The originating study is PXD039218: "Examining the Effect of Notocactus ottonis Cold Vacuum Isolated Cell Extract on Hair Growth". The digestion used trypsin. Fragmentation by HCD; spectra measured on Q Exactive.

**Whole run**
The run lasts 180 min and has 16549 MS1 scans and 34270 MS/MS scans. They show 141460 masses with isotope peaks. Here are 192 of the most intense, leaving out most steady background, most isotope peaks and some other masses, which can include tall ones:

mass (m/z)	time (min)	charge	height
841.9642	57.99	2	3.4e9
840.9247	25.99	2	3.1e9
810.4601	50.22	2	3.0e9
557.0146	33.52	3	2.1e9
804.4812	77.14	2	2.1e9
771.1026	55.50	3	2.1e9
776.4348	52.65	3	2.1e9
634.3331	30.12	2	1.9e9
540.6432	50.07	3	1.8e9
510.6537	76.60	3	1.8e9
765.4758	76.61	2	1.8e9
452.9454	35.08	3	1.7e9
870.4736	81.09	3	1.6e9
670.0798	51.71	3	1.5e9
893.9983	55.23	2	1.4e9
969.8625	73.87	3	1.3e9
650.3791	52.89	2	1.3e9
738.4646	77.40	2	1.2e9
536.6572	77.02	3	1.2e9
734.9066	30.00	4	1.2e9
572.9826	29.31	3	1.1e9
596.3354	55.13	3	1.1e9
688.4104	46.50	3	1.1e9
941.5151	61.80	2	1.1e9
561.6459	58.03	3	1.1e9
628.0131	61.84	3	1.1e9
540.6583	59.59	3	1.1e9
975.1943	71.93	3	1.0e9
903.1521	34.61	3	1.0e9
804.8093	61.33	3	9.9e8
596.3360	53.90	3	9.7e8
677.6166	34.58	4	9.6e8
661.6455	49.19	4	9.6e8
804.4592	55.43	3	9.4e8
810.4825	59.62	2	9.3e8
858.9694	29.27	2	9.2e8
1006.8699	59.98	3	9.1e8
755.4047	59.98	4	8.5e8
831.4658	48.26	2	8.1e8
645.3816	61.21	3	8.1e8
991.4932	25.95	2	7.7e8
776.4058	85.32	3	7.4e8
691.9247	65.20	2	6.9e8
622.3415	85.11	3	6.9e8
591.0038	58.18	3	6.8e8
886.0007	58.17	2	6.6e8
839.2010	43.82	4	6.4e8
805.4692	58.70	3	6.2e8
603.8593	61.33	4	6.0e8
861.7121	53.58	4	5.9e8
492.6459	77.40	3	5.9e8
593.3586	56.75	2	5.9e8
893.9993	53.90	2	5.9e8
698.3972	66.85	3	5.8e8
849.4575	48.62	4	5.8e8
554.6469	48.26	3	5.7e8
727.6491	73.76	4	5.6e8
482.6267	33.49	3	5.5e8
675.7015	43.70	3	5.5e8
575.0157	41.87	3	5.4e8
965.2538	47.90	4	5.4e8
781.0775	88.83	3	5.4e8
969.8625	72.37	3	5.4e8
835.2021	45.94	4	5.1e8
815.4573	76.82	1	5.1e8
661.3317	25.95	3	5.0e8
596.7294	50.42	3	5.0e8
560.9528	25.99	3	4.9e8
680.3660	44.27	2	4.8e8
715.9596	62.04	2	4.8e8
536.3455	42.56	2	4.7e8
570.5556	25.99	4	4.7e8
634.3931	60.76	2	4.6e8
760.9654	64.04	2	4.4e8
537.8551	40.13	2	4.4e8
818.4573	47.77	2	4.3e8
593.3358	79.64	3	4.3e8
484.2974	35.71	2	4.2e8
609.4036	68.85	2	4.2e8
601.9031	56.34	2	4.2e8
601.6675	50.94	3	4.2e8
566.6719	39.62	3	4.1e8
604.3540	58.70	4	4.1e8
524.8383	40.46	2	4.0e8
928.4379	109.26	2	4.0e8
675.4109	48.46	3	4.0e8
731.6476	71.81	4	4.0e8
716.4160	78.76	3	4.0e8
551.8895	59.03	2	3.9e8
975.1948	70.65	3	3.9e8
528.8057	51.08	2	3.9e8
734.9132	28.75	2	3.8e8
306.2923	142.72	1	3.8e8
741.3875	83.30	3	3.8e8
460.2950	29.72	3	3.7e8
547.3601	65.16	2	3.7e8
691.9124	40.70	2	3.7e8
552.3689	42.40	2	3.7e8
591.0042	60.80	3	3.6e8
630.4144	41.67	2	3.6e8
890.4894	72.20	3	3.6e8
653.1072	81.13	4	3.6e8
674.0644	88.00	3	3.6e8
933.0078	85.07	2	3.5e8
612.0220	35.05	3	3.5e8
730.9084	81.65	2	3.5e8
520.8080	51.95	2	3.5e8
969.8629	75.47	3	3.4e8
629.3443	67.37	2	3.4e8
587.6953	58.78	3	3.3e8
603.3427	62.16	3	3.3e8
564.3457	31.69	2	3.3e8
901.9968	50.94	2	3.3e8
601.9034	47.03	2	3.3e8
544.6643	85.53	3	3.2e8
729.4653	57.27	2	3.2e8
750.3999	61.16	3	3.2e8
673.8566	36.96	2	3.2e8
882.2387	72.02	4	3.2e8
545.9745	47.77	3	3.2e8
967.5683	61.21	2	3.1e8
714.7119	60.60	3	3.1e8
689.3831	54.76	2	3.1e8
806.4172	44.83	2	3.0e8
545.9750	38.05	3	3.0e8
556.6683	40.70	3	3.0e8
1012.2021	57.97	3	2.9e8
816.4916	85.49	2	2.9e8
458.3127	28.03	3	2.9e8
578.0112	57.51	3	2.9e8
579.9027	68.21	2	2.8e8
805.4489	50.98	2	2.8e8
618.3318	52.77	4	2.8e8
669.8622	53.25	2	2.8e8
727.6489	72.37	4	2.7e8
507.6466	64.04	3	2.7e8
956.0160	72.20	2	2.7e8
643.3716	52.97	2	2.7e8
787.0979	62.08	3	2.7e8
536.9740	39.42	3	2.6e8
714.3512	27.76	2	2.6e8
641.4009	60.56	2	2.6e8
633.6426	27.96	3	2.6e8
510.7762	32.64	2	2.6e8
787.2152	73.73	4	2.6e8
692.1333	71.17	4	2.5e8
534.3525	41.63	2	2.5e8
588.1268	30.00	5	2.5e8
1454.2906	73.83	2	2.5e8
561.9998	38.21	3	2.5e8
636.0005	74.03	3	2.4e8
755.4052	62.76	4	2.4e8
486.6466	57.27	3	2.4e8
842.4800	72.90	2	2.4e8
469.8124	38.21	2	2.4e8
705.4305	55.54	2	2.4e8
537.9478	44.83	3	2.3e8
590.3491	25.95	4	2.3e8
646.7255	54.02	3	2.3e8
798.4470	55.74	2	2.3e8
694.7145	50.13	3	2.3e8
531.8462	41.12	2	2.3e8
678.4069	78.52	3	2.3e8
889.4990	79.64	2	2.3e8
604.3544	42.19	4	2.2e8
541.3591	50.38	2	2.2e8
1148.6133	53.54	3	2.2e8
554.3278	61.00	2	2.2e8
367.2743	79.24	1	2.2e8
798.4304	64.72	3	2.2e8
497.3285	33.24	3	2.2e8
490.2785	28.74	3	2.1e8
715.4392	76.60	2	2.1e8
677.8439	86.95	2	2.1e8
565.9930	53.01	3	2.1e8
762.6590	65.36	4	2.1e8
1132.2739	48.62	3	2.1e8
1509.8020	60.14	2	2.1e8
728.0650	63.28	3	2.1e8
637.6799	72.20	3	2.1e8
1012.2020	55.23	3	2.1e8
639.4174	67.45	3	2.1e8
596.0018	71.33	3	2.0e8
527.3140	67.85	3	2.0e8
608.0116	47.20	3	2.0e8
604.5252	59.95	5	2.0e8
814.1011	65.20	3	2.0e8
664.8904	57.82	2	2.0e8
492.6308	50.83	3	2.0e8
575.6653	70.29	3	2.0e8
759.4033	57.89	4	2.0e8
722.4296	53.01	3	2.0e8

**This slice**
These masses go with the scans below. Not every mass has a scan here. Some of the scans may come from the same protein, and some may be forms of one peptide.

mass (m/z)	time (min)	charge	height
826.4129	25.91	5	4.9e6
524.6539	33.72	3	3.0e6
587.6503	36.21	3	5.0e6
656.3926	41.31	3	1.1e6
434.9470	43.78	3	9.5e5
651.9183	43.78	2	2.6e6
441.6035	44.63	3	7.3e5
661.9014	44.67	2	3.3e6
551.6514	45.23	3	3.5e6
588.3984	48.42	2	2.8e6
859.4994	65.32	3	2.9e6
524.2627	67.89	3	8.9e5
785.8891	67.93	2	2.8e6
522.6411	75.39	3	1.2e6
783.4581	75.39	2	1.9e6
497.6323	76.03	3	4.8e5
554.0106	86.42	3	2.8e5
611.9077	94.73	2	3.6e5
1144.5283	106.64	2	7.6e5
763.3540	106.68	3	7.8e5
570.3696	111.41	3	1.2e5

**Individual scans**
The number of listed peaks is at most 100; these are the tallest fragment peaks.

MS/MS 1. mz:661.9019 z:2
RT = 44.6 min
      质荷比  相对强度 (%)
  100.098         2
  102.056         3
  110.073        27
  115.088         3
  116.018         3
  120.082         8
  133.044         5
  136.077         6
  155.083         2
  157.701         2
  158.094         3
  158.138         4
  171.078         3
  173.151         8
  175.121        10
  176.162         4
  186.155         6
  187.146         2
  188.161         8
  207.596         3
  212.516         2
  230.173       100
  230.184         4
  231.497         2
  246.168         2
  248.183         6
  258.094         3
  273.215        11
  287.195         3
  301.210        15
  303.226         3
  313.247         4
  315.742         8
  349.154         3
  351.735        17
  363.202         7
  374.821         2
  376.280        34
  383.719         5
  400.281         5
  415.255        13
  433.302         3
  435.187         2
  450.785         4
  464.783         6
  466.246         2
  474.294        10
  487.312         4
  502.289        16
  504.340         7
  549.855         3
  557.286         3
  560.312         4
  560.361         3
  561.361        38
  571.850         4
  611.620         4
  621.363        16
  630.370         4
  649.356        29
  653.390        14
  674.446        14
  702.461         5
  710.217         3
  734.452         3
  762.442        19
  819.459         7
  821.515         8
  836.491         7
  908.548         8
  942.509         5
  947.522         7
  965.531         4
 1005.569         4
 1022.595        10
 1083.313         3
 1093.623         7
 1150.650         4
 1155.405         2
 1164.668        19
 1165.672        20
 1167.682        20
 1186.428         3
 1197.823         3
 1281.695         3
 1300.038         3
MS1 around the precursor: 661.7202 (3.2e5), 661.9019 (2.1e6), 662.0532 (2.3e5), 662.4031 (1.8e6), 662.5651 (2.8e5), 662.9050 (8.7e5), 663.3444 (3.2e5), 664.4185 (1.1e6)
ID: [+229.1629]-ANSFLGQK[+229.1629] (99%)
Protein: Complement C4-B (C4b, P01029, Mus musculus) (or a close relative)
Fragment ions: 120.082 is immonium F, 230.173 is tag ion, 273.215 is a1, 301.210 is b1, 349.154 is internal NSF, 376.280 is y1, 415.255 is b2, 474.294 is a3, 487.312 is y2-NH3, 502.289 is b3, 504.340 is y2, 561.361 is y3, 621.363 is a4, 649.356 is b4, 653.390 is precursor-NH3 2+, 674.446 is y4, 734.452 is a5, 762.442 is b5, 819.459 is b6, 821.515 is y5, 908.548 is y6, 947.522 is b7, 1005.569 is y7-NH3, 1022.595 is y7

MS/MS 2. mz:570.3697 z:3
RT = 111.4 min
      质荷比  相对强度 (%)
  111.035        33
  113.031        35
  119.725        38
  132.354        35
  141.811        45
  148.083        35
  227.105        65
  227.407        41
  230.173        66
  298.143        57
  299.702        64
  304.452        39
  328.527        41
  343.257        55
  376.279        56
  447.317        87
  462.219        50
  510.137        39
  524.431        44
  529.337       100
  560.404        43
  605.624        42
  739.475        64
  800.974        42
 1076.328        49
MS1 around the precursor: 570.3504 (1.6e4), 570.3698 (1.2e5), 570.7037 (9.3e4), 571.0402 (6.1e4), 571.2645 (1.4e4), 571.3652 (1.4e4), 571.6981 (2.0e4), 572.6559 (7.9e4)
ID: [+229.1629]-LWPLPEALLAK[+229.1629] (99%)
Protein: Transducin beta-like protein 3 (Tbl3, Q8C4J7, Mus musculus)
Fragment ions: 230.173 is tag ion, 298.143 is internal PEA, 343.257 is b1, 376.279 is y1, 447.317 is y2, 529.337 is b2, 560.404 is y3, 739.475 is b4

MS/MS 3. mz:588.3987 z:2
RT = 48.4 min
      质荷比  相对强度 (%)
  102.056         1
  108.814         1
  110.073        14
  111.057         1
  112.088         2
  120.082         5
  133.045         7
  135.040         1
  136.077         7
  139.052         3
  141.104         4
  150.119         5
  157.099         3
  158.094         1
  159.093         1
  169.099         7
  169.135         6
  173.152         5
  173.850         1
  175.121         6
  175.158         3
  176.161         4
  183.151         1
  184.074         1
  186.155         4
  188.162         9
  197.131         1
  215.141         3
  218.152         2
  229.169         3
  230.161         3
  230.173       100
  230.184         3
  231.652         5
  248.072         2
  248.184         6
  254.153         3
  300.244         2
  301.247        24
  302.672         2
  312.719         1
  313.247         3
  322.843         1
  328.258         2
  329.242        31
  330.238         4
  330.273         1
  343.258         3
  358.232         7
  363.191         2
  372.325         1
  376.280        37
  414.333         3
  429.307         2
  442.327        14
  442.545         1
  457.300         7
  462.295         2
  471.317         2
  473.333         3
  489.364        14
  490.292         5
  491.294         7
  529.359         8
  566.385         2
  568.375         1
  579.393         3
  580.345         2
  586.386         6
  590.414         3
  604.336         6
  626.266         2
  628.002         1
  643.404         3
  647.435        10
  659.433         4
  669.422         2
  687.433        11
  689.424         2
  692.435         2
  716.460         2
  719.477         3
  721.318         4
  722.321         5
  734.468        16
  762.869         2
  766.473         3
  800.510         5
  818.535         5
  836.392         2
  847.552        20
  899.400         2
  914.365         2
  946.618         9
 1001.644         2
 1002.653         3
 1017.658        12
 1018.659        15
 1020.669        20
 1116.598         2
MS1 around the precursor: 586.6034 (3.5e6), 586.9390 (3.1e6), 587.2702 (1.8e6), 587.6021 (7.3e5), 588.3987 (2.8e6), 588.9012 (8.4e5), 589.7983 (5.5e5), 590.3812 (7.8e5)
ID: [+229.1629]-VLSGTLK[+229.1629] (99%)
Protein: Ethylmalonyl-CoA decarboxylase (Echdc1, Q9D9V3, Mus musculus)
Fragment ions: 230.173 is tag ion, 301.247 is a1, 329.242 is b1, 376.280 is y1, 414.333 is a2, 442.327 is b2, 489.364 is y2, 529.359 is b3, 568.375 is b4-H2O, 579.393 is precursor-H2O 2+, 586.386 is b4, 590.414 is y3, 647.435 is y4, 659.433 is a5, 669.422 is b5-H2O, 687.433 is b5, 716.460 is y5-H2O, 734.468 is y5, 800.510 is b6, 847.552 is y6

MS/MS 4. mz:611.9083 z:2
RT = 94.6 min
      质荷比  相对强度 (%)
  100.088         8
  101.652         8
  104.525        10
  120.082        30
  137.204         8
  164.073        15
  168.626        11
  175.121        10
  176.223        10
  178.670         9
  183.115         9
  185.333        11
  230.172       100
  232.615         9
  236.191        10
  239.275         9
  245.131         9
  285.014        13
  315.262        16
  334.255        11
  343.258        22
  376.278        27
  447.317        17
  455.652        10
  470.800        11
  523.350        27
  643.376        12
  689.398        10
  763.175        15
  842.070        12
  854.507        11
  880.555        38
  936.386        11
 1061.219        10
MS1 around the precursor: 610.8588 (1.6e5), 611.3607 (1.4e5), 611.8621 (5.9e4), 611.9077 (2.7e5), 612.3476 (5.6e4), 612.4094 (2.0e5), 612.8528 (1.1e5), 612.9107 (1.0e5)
ID: unidentified

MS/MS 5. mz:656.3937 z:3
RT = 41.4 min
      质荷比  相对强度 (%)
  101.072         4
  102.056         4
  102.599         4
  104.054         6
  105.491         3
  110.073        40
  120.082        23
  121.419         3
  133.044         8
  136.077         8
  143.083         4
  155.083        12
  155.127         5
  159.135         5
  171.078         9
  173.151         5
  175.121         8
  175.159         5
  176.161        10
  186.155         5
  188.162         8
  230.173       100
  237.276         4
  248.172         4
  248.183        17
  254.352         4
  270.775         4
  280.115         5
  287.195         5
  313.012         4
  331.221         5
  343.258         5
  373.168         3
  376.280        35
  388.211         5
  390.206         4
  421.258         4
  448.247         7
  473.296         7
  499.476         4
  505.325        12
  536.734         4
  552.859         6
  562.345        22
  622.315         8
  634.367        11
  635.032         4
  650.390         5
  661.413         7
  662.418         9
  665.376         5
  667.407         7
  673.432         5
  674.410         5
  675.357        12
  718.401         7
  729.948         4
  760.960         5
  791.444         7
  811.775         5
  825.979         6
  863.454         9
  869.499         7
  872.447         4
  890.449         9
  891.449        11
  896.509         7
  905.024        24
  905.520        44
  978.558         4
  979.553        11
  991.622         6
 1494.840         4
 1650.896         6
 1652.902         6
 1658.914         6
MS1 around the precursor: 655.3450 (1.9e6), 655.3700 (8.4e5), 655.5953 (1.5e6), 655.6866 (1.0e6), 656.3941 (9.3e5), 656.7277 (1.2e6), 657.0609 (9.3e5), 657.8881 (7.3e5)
ID: [+229.1629]-SMSSLQIK[+229.1629]EEK[+229.1629] (99%)
Protein: ATP-dependent RNA helicase DDX19A (Ddx19a, Q61655, Mus musculus)
Fragment ions: 101.072 is immonium Q, 102.056 is immonium E, 104.054 is immonium M, 230.173 is tag ion, 376.280 is y1, 448.247 is b2, 505.325 is y2, 552.859 is y5 2+, 622.315 is b4, 634.367 is y3, 650.390 is precursor-H2O 3+, 667.407 is b8 2+, 673.432 is y7 2+, 825.979 is y10 2+, 863.454 is b6, 991.622 is y4

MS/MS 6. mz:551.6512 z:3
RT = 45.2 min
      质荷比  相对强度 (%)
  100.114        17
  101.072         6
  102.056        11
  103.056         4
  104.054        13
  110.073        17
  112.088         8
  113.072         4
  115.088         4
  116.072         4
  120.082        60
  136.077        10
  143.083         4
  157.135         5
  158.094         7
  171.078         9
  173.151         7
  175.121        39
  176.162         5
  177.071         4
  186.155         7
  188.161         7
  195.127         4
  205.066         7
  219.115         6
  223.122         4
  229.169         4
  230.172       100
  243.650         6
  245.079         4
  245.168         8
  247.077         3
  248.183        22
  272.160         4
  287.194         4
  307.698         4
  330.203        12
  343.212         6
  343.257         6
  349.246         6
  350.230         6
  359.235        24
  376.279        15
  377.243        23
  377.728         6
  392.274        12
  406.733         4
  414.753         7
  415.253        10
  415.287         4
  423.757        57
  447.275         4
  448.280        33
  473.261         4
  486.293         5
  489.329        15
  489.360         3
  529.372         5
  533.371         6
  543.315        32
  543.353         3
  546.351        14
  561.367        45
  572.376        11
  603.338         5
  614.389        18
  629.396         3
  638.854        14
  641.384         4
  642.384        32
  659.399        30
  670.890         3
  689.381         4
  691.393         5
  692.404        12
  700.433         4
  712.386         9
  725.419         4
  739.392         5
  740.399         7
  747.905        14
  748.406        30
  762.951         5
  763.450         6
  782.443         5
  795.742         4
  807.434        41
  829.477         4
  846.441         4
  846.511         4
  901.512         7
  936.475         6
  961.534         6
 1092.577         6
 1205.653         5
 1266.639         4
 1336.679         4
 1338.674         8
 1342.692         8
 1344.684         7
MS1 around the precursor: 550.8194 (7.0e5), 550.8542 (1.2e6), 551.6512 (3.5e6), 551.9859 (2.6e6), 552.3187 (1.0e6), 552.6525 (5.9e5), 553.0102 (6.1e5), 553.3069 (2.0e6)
ID: [+229.1629]-FALMDEQGK[+229.1629]R (99%)
Protein: Complement C4-B (C4b, P01029, Mus musculus) (or a close relative)
Fragment ions: 101.072 is immonium Q, 102.056 is immonium E, 104.054 is immonium M, 112.088 is immonium R-NH3, 120.082 is immonium F, 158.094 is y1-NH3, 175.121 is y1, 230.172 is tag ion, 349.246 is a1, 359.235 is y4 2+, 377.243 is b1, 414.753 is y5-H2O 2+, 423.757 is y5 2+, 448.280 is b2, 533.371 is a3, 543.353 is b3-H2O, 561.367 is b3, 572.376 is y3-NH3, 603.338 is y8 2+, 638.854 is y9 2+, 692.404 is b4, 700.433 is y4-NH3, 807.434 is b5, 829.477 is y5-NH3, 846.511 is y5, 936.475 is b6, 961.534 is y6, 1092.577 is y7, 1205.653 is y8

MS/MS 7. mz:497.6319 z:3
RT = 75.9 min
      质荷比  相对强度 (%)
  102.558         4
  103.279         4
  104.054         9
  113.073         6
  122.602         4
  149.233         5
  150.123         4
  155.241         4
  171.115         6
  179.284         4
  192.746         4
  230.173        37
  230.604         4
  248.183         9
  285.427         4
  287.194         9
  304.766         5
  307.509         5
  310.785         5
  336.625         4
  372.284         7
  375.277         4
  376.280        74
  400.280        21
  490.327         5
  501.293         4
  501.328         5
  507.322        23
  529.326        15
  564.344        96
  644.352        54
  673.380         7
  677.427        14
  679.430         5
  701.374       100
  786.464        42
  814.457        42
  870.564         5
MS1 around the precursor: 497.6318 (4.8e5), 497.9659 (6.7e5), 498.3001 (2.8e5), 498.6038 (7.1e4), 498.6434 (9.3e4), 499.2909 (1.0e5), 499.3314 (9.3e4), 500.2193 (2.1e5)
ID: [+229.1629]-GLEDGLLGMK[+229.1629] (99%)
Protein: FK506-binding protein 15 (Fkbp15, Q6P9Q6, Mus musculus)
Fragment ions: 104.054 is immonium M, 171.115 is internal GL, 230.173 is tag ion, 287.194 is b1, 372.284 is a2, 376.280 is y1, 400.280 is b2, 501.328 is a3, 507.322 is y2, 529.326 is b3, 564.344 is y3, 644.352 is b4, 673.380 is a5, 677.427 is y4, 701.374 is b5, 786.464 is a6, 814.457 is b6

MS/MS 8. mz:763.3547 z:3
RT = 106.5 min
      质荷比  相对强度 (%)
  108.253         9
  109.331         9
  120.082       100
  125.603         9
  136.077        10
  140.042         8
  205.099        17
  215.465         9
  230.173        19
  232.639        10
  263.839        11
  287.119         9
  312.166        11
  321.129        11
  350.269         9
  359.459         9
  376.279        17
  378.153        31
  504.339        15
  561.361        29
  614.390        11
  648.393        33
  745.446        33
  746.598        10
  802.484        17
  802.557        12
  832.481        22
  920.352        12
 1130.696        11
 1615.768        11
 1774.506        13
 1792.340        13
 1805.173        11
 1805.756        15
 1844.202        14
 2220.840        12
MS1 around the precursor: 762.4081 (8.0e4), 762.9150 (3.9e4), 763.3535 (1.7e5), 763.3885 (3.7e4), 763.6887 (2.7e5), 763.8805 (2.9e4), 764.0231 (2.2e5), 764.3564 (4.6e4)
ID: [+42.0106]-MFGAGDEDDTDFLSPSGGAK[+229.1629] (90%)
Protein: FK506-binding protein 15 (Fkbp15, Q6P9Q6, Mus musculus)
Fragment ions: 120.082 is immonium F, 205.099 is internal FG, 230.173 is tag ion, 321.129 is b2, 376.279 is y1, 378.153 is b3, 504.339 is y3, 561.361 is y4, 648.393 is y5, 745.446 is y6, 832.481 is y7

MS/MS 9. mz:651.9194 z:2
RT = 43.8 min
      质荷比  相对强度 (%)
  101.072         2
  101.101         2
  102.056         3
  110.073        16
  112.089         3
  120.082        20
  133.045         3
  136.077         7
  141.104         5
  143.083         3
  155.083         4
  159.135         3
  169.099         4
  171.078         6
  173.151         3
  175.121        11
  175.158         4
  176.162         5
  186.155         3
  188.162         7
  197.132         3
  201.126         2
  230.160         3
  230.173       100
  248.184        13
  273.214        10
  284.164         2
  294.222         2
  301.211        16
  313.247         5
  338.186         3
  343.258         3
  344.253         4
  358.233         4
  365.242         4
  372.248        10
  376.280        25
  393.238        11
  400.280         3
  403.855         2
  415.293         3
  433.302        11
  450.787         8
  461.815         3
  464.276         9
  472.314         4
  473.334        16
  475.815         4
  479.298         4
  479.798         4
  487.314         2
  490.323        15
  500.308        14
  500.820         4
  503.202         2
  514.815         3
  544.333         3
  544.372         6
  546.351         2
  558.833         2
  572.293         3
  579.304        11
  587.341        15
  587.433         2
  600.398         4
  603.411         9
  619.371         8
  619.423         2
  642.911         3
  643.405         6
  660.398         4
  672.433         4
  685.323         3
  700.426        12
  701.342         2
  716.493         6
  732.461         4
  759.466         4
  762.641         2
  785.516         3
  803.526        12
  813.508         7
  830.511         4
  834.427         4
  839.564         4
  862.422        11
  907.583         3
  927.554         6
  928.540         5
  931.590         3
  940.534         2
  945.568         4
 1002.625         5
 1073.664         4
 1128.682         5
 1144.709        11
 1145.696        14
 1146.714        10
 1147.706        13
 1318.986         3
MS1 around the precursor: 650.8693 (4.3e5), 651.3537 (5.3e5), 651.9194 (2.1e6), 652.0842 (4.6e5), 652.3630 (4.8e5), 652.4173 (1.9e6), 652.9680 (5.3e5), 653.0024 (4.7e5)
ID: [+229.1629]-AAQSLLNK[+229.1629] (99%)
Protein: ATP-dependent RNA helicase DDX19A (Ddx19a, Q61655, Mus musculus)
Fragment ions: 101.072 is immonium Q, 230.173 is tag ion, 273.214 is a1, 301.211 is b1, 344.253 is a2, 372.248 is b2, 376.280 is y1, 472.314 is a3, 490.323 is y2, 500.308 is b3, 587.341 is b4, 603.411 is y3, 642.911 is precursor-H2O 2+, 643.405 is precursor-NH3 2+, 672.433 is a5, 700.426 is b5, 716.493 is y4, 785.516 is y5-H2O, 803.526 is y5, 813.508 is b6, 927.554 is b7, 931.590 is y6, 1002.625 is y7

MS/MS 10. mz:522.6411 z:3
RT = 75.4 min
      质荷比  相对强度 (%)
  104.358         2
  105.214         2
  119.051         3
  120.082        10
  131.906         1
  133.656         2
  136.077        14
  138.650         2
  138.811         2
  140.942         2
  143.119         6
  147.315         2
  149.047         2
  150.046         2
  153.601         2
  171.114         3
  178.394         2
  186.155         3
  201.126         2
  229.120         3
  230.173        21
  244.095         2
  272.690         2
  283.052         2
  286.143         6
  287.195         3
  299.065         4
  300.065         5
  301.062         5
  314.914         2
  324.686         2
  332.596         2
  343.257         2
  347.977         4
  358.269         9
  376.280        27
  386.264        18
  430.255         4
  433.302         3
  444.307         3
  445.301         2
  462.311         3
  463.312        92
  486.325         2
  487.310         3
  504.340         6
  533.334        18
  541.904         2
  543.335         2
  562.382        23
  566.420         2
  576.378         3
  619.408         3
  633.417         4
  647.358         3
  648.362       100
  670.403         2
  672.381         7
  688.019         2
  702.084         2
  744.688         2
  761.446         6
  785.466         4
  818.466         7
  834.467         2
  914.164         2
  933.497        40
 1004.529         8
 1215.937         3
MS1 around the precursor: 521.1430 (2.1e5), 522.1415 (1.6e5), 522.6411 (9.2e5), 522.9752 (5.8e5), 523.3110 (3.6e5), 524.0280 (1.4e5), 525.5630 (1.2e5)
ID: [+229.1629]-GVFDLGDAVSK[+229.1629] (99%)
Protein: Complement C4-B (C4b, P01029, Mus musculus)
Fragment ions: 120.082 is immonium F, 143.119 is internal LG-CO, 171.114 is internal LG, 201.126 is internal DL-CO, 229.120 is internal DL, 230.173 is tag ion, 244.095 is internal GDA, 272.690 is y3-H2O 2+, 286.143 is internal DLG, 287.195 is b1, 358.269 is a2, 376.280 is y1, 386.264 is b2, 445.301 is y2-H2O, 463.312 is y2, 533.334 is b3, 562.382 is y3, 633.417 is y4, 648.362 is b4, 761.446 is b5, 818.466 is b6, 933.497 is b7, 1004.529 is b8

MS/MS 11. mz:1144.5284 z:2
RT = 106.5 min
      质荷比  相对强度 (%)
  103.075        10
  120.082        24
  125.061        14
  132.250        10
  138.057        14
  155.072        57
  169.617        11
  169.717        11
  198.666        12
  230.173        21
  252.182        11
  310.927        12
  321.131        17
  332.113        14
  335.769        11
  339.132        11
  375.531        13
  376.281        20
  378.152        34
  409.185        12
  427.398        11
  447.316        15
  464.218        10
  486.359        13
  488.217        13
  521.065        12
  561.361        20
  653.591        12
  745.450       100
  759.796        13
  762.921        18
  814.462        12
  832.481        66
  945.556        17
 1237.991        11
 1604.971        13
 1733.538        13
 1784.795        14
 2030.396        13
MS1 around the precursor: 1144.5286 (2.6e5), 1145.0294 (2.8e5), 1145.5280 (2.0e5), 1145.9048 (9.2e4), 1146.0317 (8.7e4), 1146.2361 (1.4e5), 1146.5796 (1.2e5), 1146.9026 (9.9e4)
Same neutral mass as scan 8, at another charge and at about the same time. The peaks in common include scan 8's b2, b3, y1, y4, y6 and y7.
ID: [+42.0106]-MFGAGDEDDTDFLSPSGGAK[+229.1629] (90%)
Protein: FK506-binding protein 15 (Fkbp15, Q6P9Q6, Mus musculus)
Fragment ions: 120.082 is immonium F, 230.173 is tag ion, 321.131 is b2, 332.113 is internal DDT, 376.281 is y1, 378.152 is b3, 447.316 is y2, 561.361 is y4, 745.450 is y6, 814.462 is y7-H2O, 832.481 is y7, 945.556 is y8

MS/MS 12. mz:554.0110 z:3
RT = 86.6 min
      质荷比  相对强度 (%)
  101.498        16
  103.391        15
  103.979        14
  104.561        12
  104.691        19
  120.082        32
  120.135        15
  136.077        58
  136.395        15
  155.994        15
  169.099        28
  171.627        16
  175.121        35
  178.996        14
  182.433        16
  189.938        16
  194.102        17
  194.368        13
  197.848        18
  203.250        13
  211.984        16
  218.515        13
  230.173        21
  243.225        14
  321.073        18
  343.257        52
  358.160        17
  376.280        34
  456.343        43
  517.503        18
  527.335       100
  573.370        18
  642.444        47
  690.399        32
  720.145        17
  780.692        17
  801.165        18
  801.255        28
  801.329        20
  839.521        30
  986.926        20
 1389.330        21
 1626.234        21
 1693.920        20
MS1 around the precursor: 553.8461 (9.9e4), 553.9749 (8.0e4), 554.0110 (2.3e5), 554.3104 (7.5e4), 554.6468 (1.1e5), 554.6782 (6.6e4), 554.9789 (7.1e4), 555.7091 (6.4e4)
ID: [+229.1629]-LLVSAGSLYPAIAR (90%)
Protein: Complement C4-B (C4b, P01029, Mus musculus)
Fragment ions: 136.077 is immonium Y, 175.121 is y1, 230.173 is tag ion, 343.257 is b1, 456.343 is b2, 527.335 is y5, 642.444 is b4, 690.399 is y6, 839.521 is b7-H2O

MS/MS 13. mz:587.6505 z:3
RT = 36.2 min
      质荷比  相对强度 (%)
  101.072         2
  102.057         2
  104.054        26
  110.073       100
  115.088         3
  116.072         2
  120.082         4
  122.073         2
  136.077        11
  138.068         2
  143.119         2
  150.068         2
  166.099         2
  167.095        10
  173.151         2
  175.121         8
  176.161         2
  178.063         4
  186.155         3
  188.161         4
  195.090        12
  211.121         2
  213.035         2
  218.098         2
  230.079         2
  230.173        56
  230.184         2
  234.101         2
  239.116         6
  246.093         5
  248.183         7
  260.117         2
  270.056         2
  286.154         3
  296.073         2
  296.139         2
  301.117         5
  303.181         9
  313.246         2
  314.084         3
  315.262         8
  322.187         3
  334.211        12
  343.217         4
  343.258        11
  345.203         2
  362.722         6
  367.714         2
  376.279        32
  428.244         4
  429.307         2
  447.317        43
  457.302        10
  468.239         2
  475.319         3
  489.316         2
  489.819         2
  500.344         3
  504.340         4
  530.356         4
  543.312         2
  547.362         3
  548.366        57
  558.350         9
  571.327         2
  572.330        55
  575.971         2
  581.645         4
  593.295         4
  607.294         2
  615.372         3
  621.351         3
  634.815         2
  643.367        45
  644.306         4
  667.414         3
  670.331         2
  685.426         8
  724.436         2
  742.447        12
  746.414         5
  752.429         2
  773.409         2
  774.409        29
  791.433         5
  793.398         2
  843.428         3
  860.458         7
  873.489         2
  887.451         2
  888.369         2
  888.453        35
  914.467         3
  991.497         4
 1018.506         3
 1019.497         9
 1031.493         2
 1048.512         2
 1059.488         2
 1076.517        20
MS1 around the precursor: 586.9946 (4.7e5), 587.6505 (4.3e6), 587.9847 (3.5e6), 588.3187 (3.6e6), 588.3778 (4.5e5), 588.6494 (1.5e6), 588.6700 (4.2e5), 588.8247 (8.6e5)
ID: [+229.1629]-INDAMNMGHTAK[+229.1629] (99%)
Protein: Ubiquinone biosynthesis protein COQ9, mitochondrial (Coq9, Q8K1Z0, Mus musculus)
Fragment ions: 104.054 is immonium M, 110.073 is immonium H, 167.095 is internal GH-CO, 195.090 is internal GH, 211.121 is internal HT-CO, 218.098 is internal MN-CO, 230.079 is internal ND, 230.173 is tag ion, 239.116 is internal HT, 246.093 is internal MN, 296.139 is internal GHT, 301.117 is internal NDA, 315.262 is a1, 334.211 is y4-H2O 2+, 343.217 is y4 2+, 343.258 is b1, 362.722 is y5-H2O 2+, 376.279 is y1, 428.244 is y6-H2O 2+, 429.307 is a2, 447.317 is y2, 457.302 is b2, 530.356 is y3-H2O, 548.366 is y3, 572.330 is b3, 581.645 is precursor-H2O 3+, 607.294 is b9 2+, 615.372 is a4, 643.367 is b4, 644.306 is y10-NH3 2+, 667.414 is y4-H2O, 685.426 is y4, 724.436 is y5-H2O, 742.447 is y5, 746.414 is a5, 774.409 is b5, 860.458 is a6, 873.489 is y6, 888.453 is b6, 991.497 is a7, 1019.497 is b7, 1059.488 is b8-NH3, 1076.517 is b8

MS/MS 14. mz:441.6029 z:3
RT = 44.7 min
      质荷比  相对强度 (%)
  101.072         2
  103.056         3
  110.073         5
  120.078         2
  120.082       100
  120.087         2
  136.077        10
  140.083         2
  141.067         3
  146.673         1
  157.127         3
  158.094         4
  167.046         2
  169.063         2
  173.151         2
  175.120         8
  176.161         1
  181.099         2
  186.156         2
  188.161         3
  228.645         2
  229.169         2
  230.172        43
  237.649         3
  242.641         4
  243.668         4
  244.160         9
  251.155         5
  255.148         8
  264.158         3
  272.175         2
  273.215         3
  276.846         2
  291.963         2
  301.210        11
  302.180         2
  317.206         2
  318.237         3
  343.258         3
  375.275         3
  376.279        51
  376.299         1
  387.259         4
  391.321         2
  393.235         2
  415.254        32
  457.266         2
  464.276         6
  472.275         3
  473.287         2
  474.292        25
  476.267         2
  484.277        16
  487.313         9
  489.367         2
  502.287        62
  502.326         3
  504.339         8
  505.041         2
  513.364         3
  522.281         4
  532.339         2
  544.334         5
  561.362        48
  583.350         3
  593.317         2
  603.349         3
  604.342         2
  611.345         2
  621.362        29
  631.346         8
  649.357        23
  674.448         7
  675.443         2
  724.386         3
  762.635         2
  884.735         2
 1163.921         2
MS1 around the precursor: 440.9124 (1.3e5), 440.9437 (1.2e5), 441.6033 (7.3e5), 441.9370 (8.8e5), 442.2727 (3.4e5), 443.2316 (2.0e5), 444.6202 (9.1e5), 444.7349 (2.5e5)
The same neutral mass as scan 1, at another charge and at about the same time. Recurring here: that scan's b1, b2, b3, b4, y1, y2, y3 and y4.
ID: [+229.1629]-ANSFLGQK[+229.1629] (99%)
Protein: Complement C4-B (C4b, P01029, Mus musculus) (or a close relative)
Fragment ions: 101.072 is immonium Q, 120.082 is immonium F, 230.172 is tag ion, 244.160 is y2-NH3 2+, 273.215 is a1, 301.210 is b1, 376.279 is y1, 387.259 is a2, 415.254 is b2, 474.292 is a3, 484.277 is b3-H2O, 487.313 is y2-NH3, 502.287 is b3, 504.339 is y2, 544.334 is y3-NH3, 561.362 is y3, 621.362 is a4, 631.346 is b4-H2O, 649.357 is b4, 674.448 is y4

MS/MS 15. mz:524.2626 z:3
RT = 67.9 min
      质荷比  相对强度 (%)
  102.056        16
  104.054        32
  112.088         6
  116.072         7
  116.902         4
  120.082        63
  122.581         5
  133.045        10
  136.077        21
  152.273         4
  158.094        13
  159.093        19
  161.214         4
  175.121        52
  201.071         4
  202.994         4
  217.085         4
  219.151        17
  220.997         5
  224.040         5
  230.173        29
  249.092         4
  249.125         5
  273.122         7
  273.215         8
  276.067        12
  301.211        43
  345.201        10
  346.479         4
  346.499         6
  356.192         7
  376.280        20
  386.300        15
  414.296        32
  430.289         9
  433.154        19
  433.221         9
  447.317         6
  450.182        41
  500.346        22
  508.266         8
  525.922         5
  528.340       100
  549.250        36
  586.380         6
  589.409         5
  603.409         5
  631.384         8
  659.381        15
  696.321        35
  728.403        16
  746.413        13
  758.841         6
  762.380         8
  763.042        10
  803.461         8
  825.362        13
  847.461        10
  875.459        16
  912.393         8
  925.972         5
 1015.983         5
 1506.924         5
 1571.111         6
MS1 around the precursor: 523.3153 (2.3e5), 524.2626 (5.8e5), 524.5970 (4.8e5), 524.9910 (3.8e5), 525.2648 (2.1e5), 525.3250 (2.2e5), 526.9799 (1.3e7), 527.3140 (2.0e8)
ID: [+229.1629]-ALNMSEFVC[+57.0215]DR (99%)
Protein: Ubiquitin carboxyl-terminal hydrolase 4 (Usp4, P35123, Mus musculus)
Fragment ions: 102.056 is immonium E, 104.054 is immonium M, 112.088 is immonium R-NH3, 120.082 is immonium F, 133.045 is immonium C(cam), 158.094 is y1-NH3, 175.121 is y1, 217.085 is internal SE, 230.173 is tag ion, 273.122 is y2-NH3, 273.215 is a1, 276.067 is internal C[+57.0215]D, 301.211 is b1, 386.300 is a2, 414.296 is b2, 433.154 is y3-NH3, 450.182 is y3, 500.346 is a3, 528.340 is b3, 549.250 is y4, 631.384 is a4, 659.381 is b4, 696.321 is y5, 728.403 is b5-H2O, 746.413 is b5, 825.362 is y6, 847.461 is a6, 875.459 is b6, 912.393 is y7

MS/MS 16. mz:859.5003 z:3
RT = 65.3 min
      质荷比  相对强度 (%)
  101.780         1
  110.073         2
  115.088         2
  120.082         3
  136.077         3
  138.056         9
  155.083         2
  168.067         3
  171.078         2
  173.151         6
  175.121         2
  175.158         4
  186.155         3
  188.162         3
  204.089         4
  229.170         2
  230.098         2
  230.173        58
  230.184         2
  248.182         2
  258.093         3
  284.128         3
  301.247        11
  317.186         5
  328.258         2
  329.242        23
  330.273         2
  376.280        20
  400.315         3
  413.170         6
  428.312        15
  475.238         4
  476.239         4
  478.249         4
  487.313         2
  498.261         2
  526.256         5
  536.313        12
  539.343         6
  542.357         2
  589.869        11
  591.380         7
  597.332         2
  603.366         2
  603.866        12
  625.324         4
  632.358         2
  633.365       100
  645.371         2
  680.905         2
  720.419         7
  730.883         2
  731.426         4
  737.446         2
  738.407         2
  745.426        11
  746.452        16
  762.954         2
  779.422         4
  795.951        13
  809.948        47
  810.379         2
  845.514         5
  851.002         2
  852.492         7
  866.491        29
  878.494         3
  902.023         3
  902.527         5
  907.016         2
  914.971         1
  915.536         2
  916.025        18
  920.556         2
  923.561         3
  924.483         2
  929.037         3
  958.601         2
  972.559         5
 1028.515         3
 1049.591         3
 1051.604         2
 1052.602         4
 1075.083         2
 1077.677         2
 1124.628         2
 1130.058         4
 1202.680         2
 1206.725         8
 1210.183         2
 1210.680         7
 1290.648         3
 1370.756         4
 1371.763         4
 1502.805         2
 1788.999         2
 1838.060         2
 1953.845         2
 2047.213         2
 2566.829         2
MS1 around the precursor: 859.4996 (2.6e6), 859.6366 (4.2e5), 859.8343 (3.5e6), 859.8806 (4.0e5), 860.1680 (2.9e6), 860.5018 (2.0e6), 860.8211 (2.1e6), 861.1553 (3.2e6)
ID: [+229.1629]-VVYEK[+229.1629]EPGEELVIPC[+57.0215]K[+229.1629] (99%)
Protein: Interleukin-1 receptor accessory protein (Il1rap, Q61730, Mus musculus)
Fragment ions: 136.077 is immonium Y, 155.083 is internal PG, 230.098 is internal PC[+57.0215]-CO, 230.173 is tag ion, 258.093 is internal PC[+57.0215], 284.128 is internal EPG, 301.247 is a1, 317.186 is y3 2+, 329.242 is b1, 376.280 is y1, 400.315 is a2, 413.170 is internal EPGE, 428.312 is b2, 487.313 is internal EK[+229.1629], 526.256 is internal PGEEL, 536.313 is y2, 539.343 is b5 2+, 591.380 is b3, 603.866 is b6 2+, 625.324 is internal PGEELV, 633.365 is y3, 680.905 is b8 2+, 720.419 is b4, 745.426 is b9 2+, 746.452 is y4, 779.422 is internal YEK[+229.1629]E, 809.948 is b10 2+, 845.514 is y5, 866.491 is b11 2+, 907.016 is b12-H2O 2+, 916.025 is b12 2+, 929.037 is y12 2+, 958.601 is y6, 972.559 is b13 2+, 1077.677 is b5, 1124.628 is y15 2+, 1206.725 is b6, 1370.756 is y10, 1371.763 is y10 isotope

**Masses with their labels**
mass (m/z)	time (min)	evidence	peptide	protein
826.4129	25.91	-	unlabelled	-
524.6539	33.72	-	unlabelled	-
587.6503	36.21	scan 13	[+229.1629]-INDAMNMGHTAK[+229.1629]	Coq9
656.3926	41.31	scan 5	[+229.1629]-SMSSLQIK[+229.1629]EEK[+229.1629]	Ddx19a
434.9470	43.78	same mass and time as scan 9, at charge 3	[+229.1629]-AAQSLLNK[+229.1629]	Ddx19a
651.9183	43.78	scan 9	[+229.1629]-AAQSLLNK[+229.1629]	Ddx19a
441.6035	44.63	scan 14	[+229.1629]-ANSFLGQK[+229.1629]	C4b (or a close relative)
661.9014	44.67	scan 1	[+229.1629]-ANSFLGQK[+229.1629]	C4b (or a close relative)
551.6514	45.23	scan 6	[+229.1629]-FALMDEQGK[+229.1629]R	C4b (or a close relative)
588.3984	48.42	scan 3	[+229.1629]-VLSGTLK[+229.1629]	Echdc1
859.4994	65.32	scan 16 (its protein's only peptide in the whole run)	[+229.1629]-VVYEK[+229.1629]EPGEELVIPC[+57.0215]K[+229.1629]	Il1rap (rests on one peptide)
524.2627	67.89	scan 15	[+229.1629]-ALNMSEFVC[+57.0215]DR	Usp4
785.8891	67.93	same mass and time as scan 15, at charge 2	[+229.1629]-ALNMSEFVC[+57.0215]DR	Usp4
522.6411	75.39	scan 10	[+229.1629]-GVFDLGDAVSK[+229.1629]	C4b
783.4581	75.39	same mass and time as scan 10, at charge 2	[+229.1629]-GVFDLGDAVSK[+229.1629]	C4b
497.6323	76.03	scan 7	[+229.1629]-GLEDGLLGMK[+229.1629]	Fkbp15
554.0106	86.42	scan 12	[+229.1629]-LLVSAGSLYPAIAR	C4b
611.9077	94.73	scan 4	unlabelled	-
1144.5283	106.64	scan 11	[+42.0106]-MFGAGDEDDTDFLSPSGGAK[+229.1629]	Fkbp15
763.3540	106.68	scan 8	[+42.0106]-MFGAGDEDDTDFLSPSGGAK[+229.1629]	Fkbp15
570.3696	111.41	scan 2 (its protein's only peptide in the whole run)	[+229.1629]-LWPLPEALLAK[+229.1629]	Tbl3 (rests on one peptide)

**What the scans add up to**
- Scans 1, 6, 10, 12 and 14: 4 peptides of Complement C4-B (C4b, P01029, Mus musculus). These scans cover residues 282-291, 443-456, 915-925 and 1171-1178 of its 1738 residues. 2 of the peptides could also come from a close relative.
- Scans 5 and 9: 2 peptides of ATP-dependent RNA helicase DDX19A (Ddx19a, Q61655, Mus musculus). These scans cover residues 19-29 and 56-63 of its 478 residues.
- Scans 7, 8 and 11: 2 peptides of FK506-binding protein 15 (Fkbp15, Q6P9Q6, Mus musculus). These scans cover residues 1-20 and 239-248 of its 1216 residues.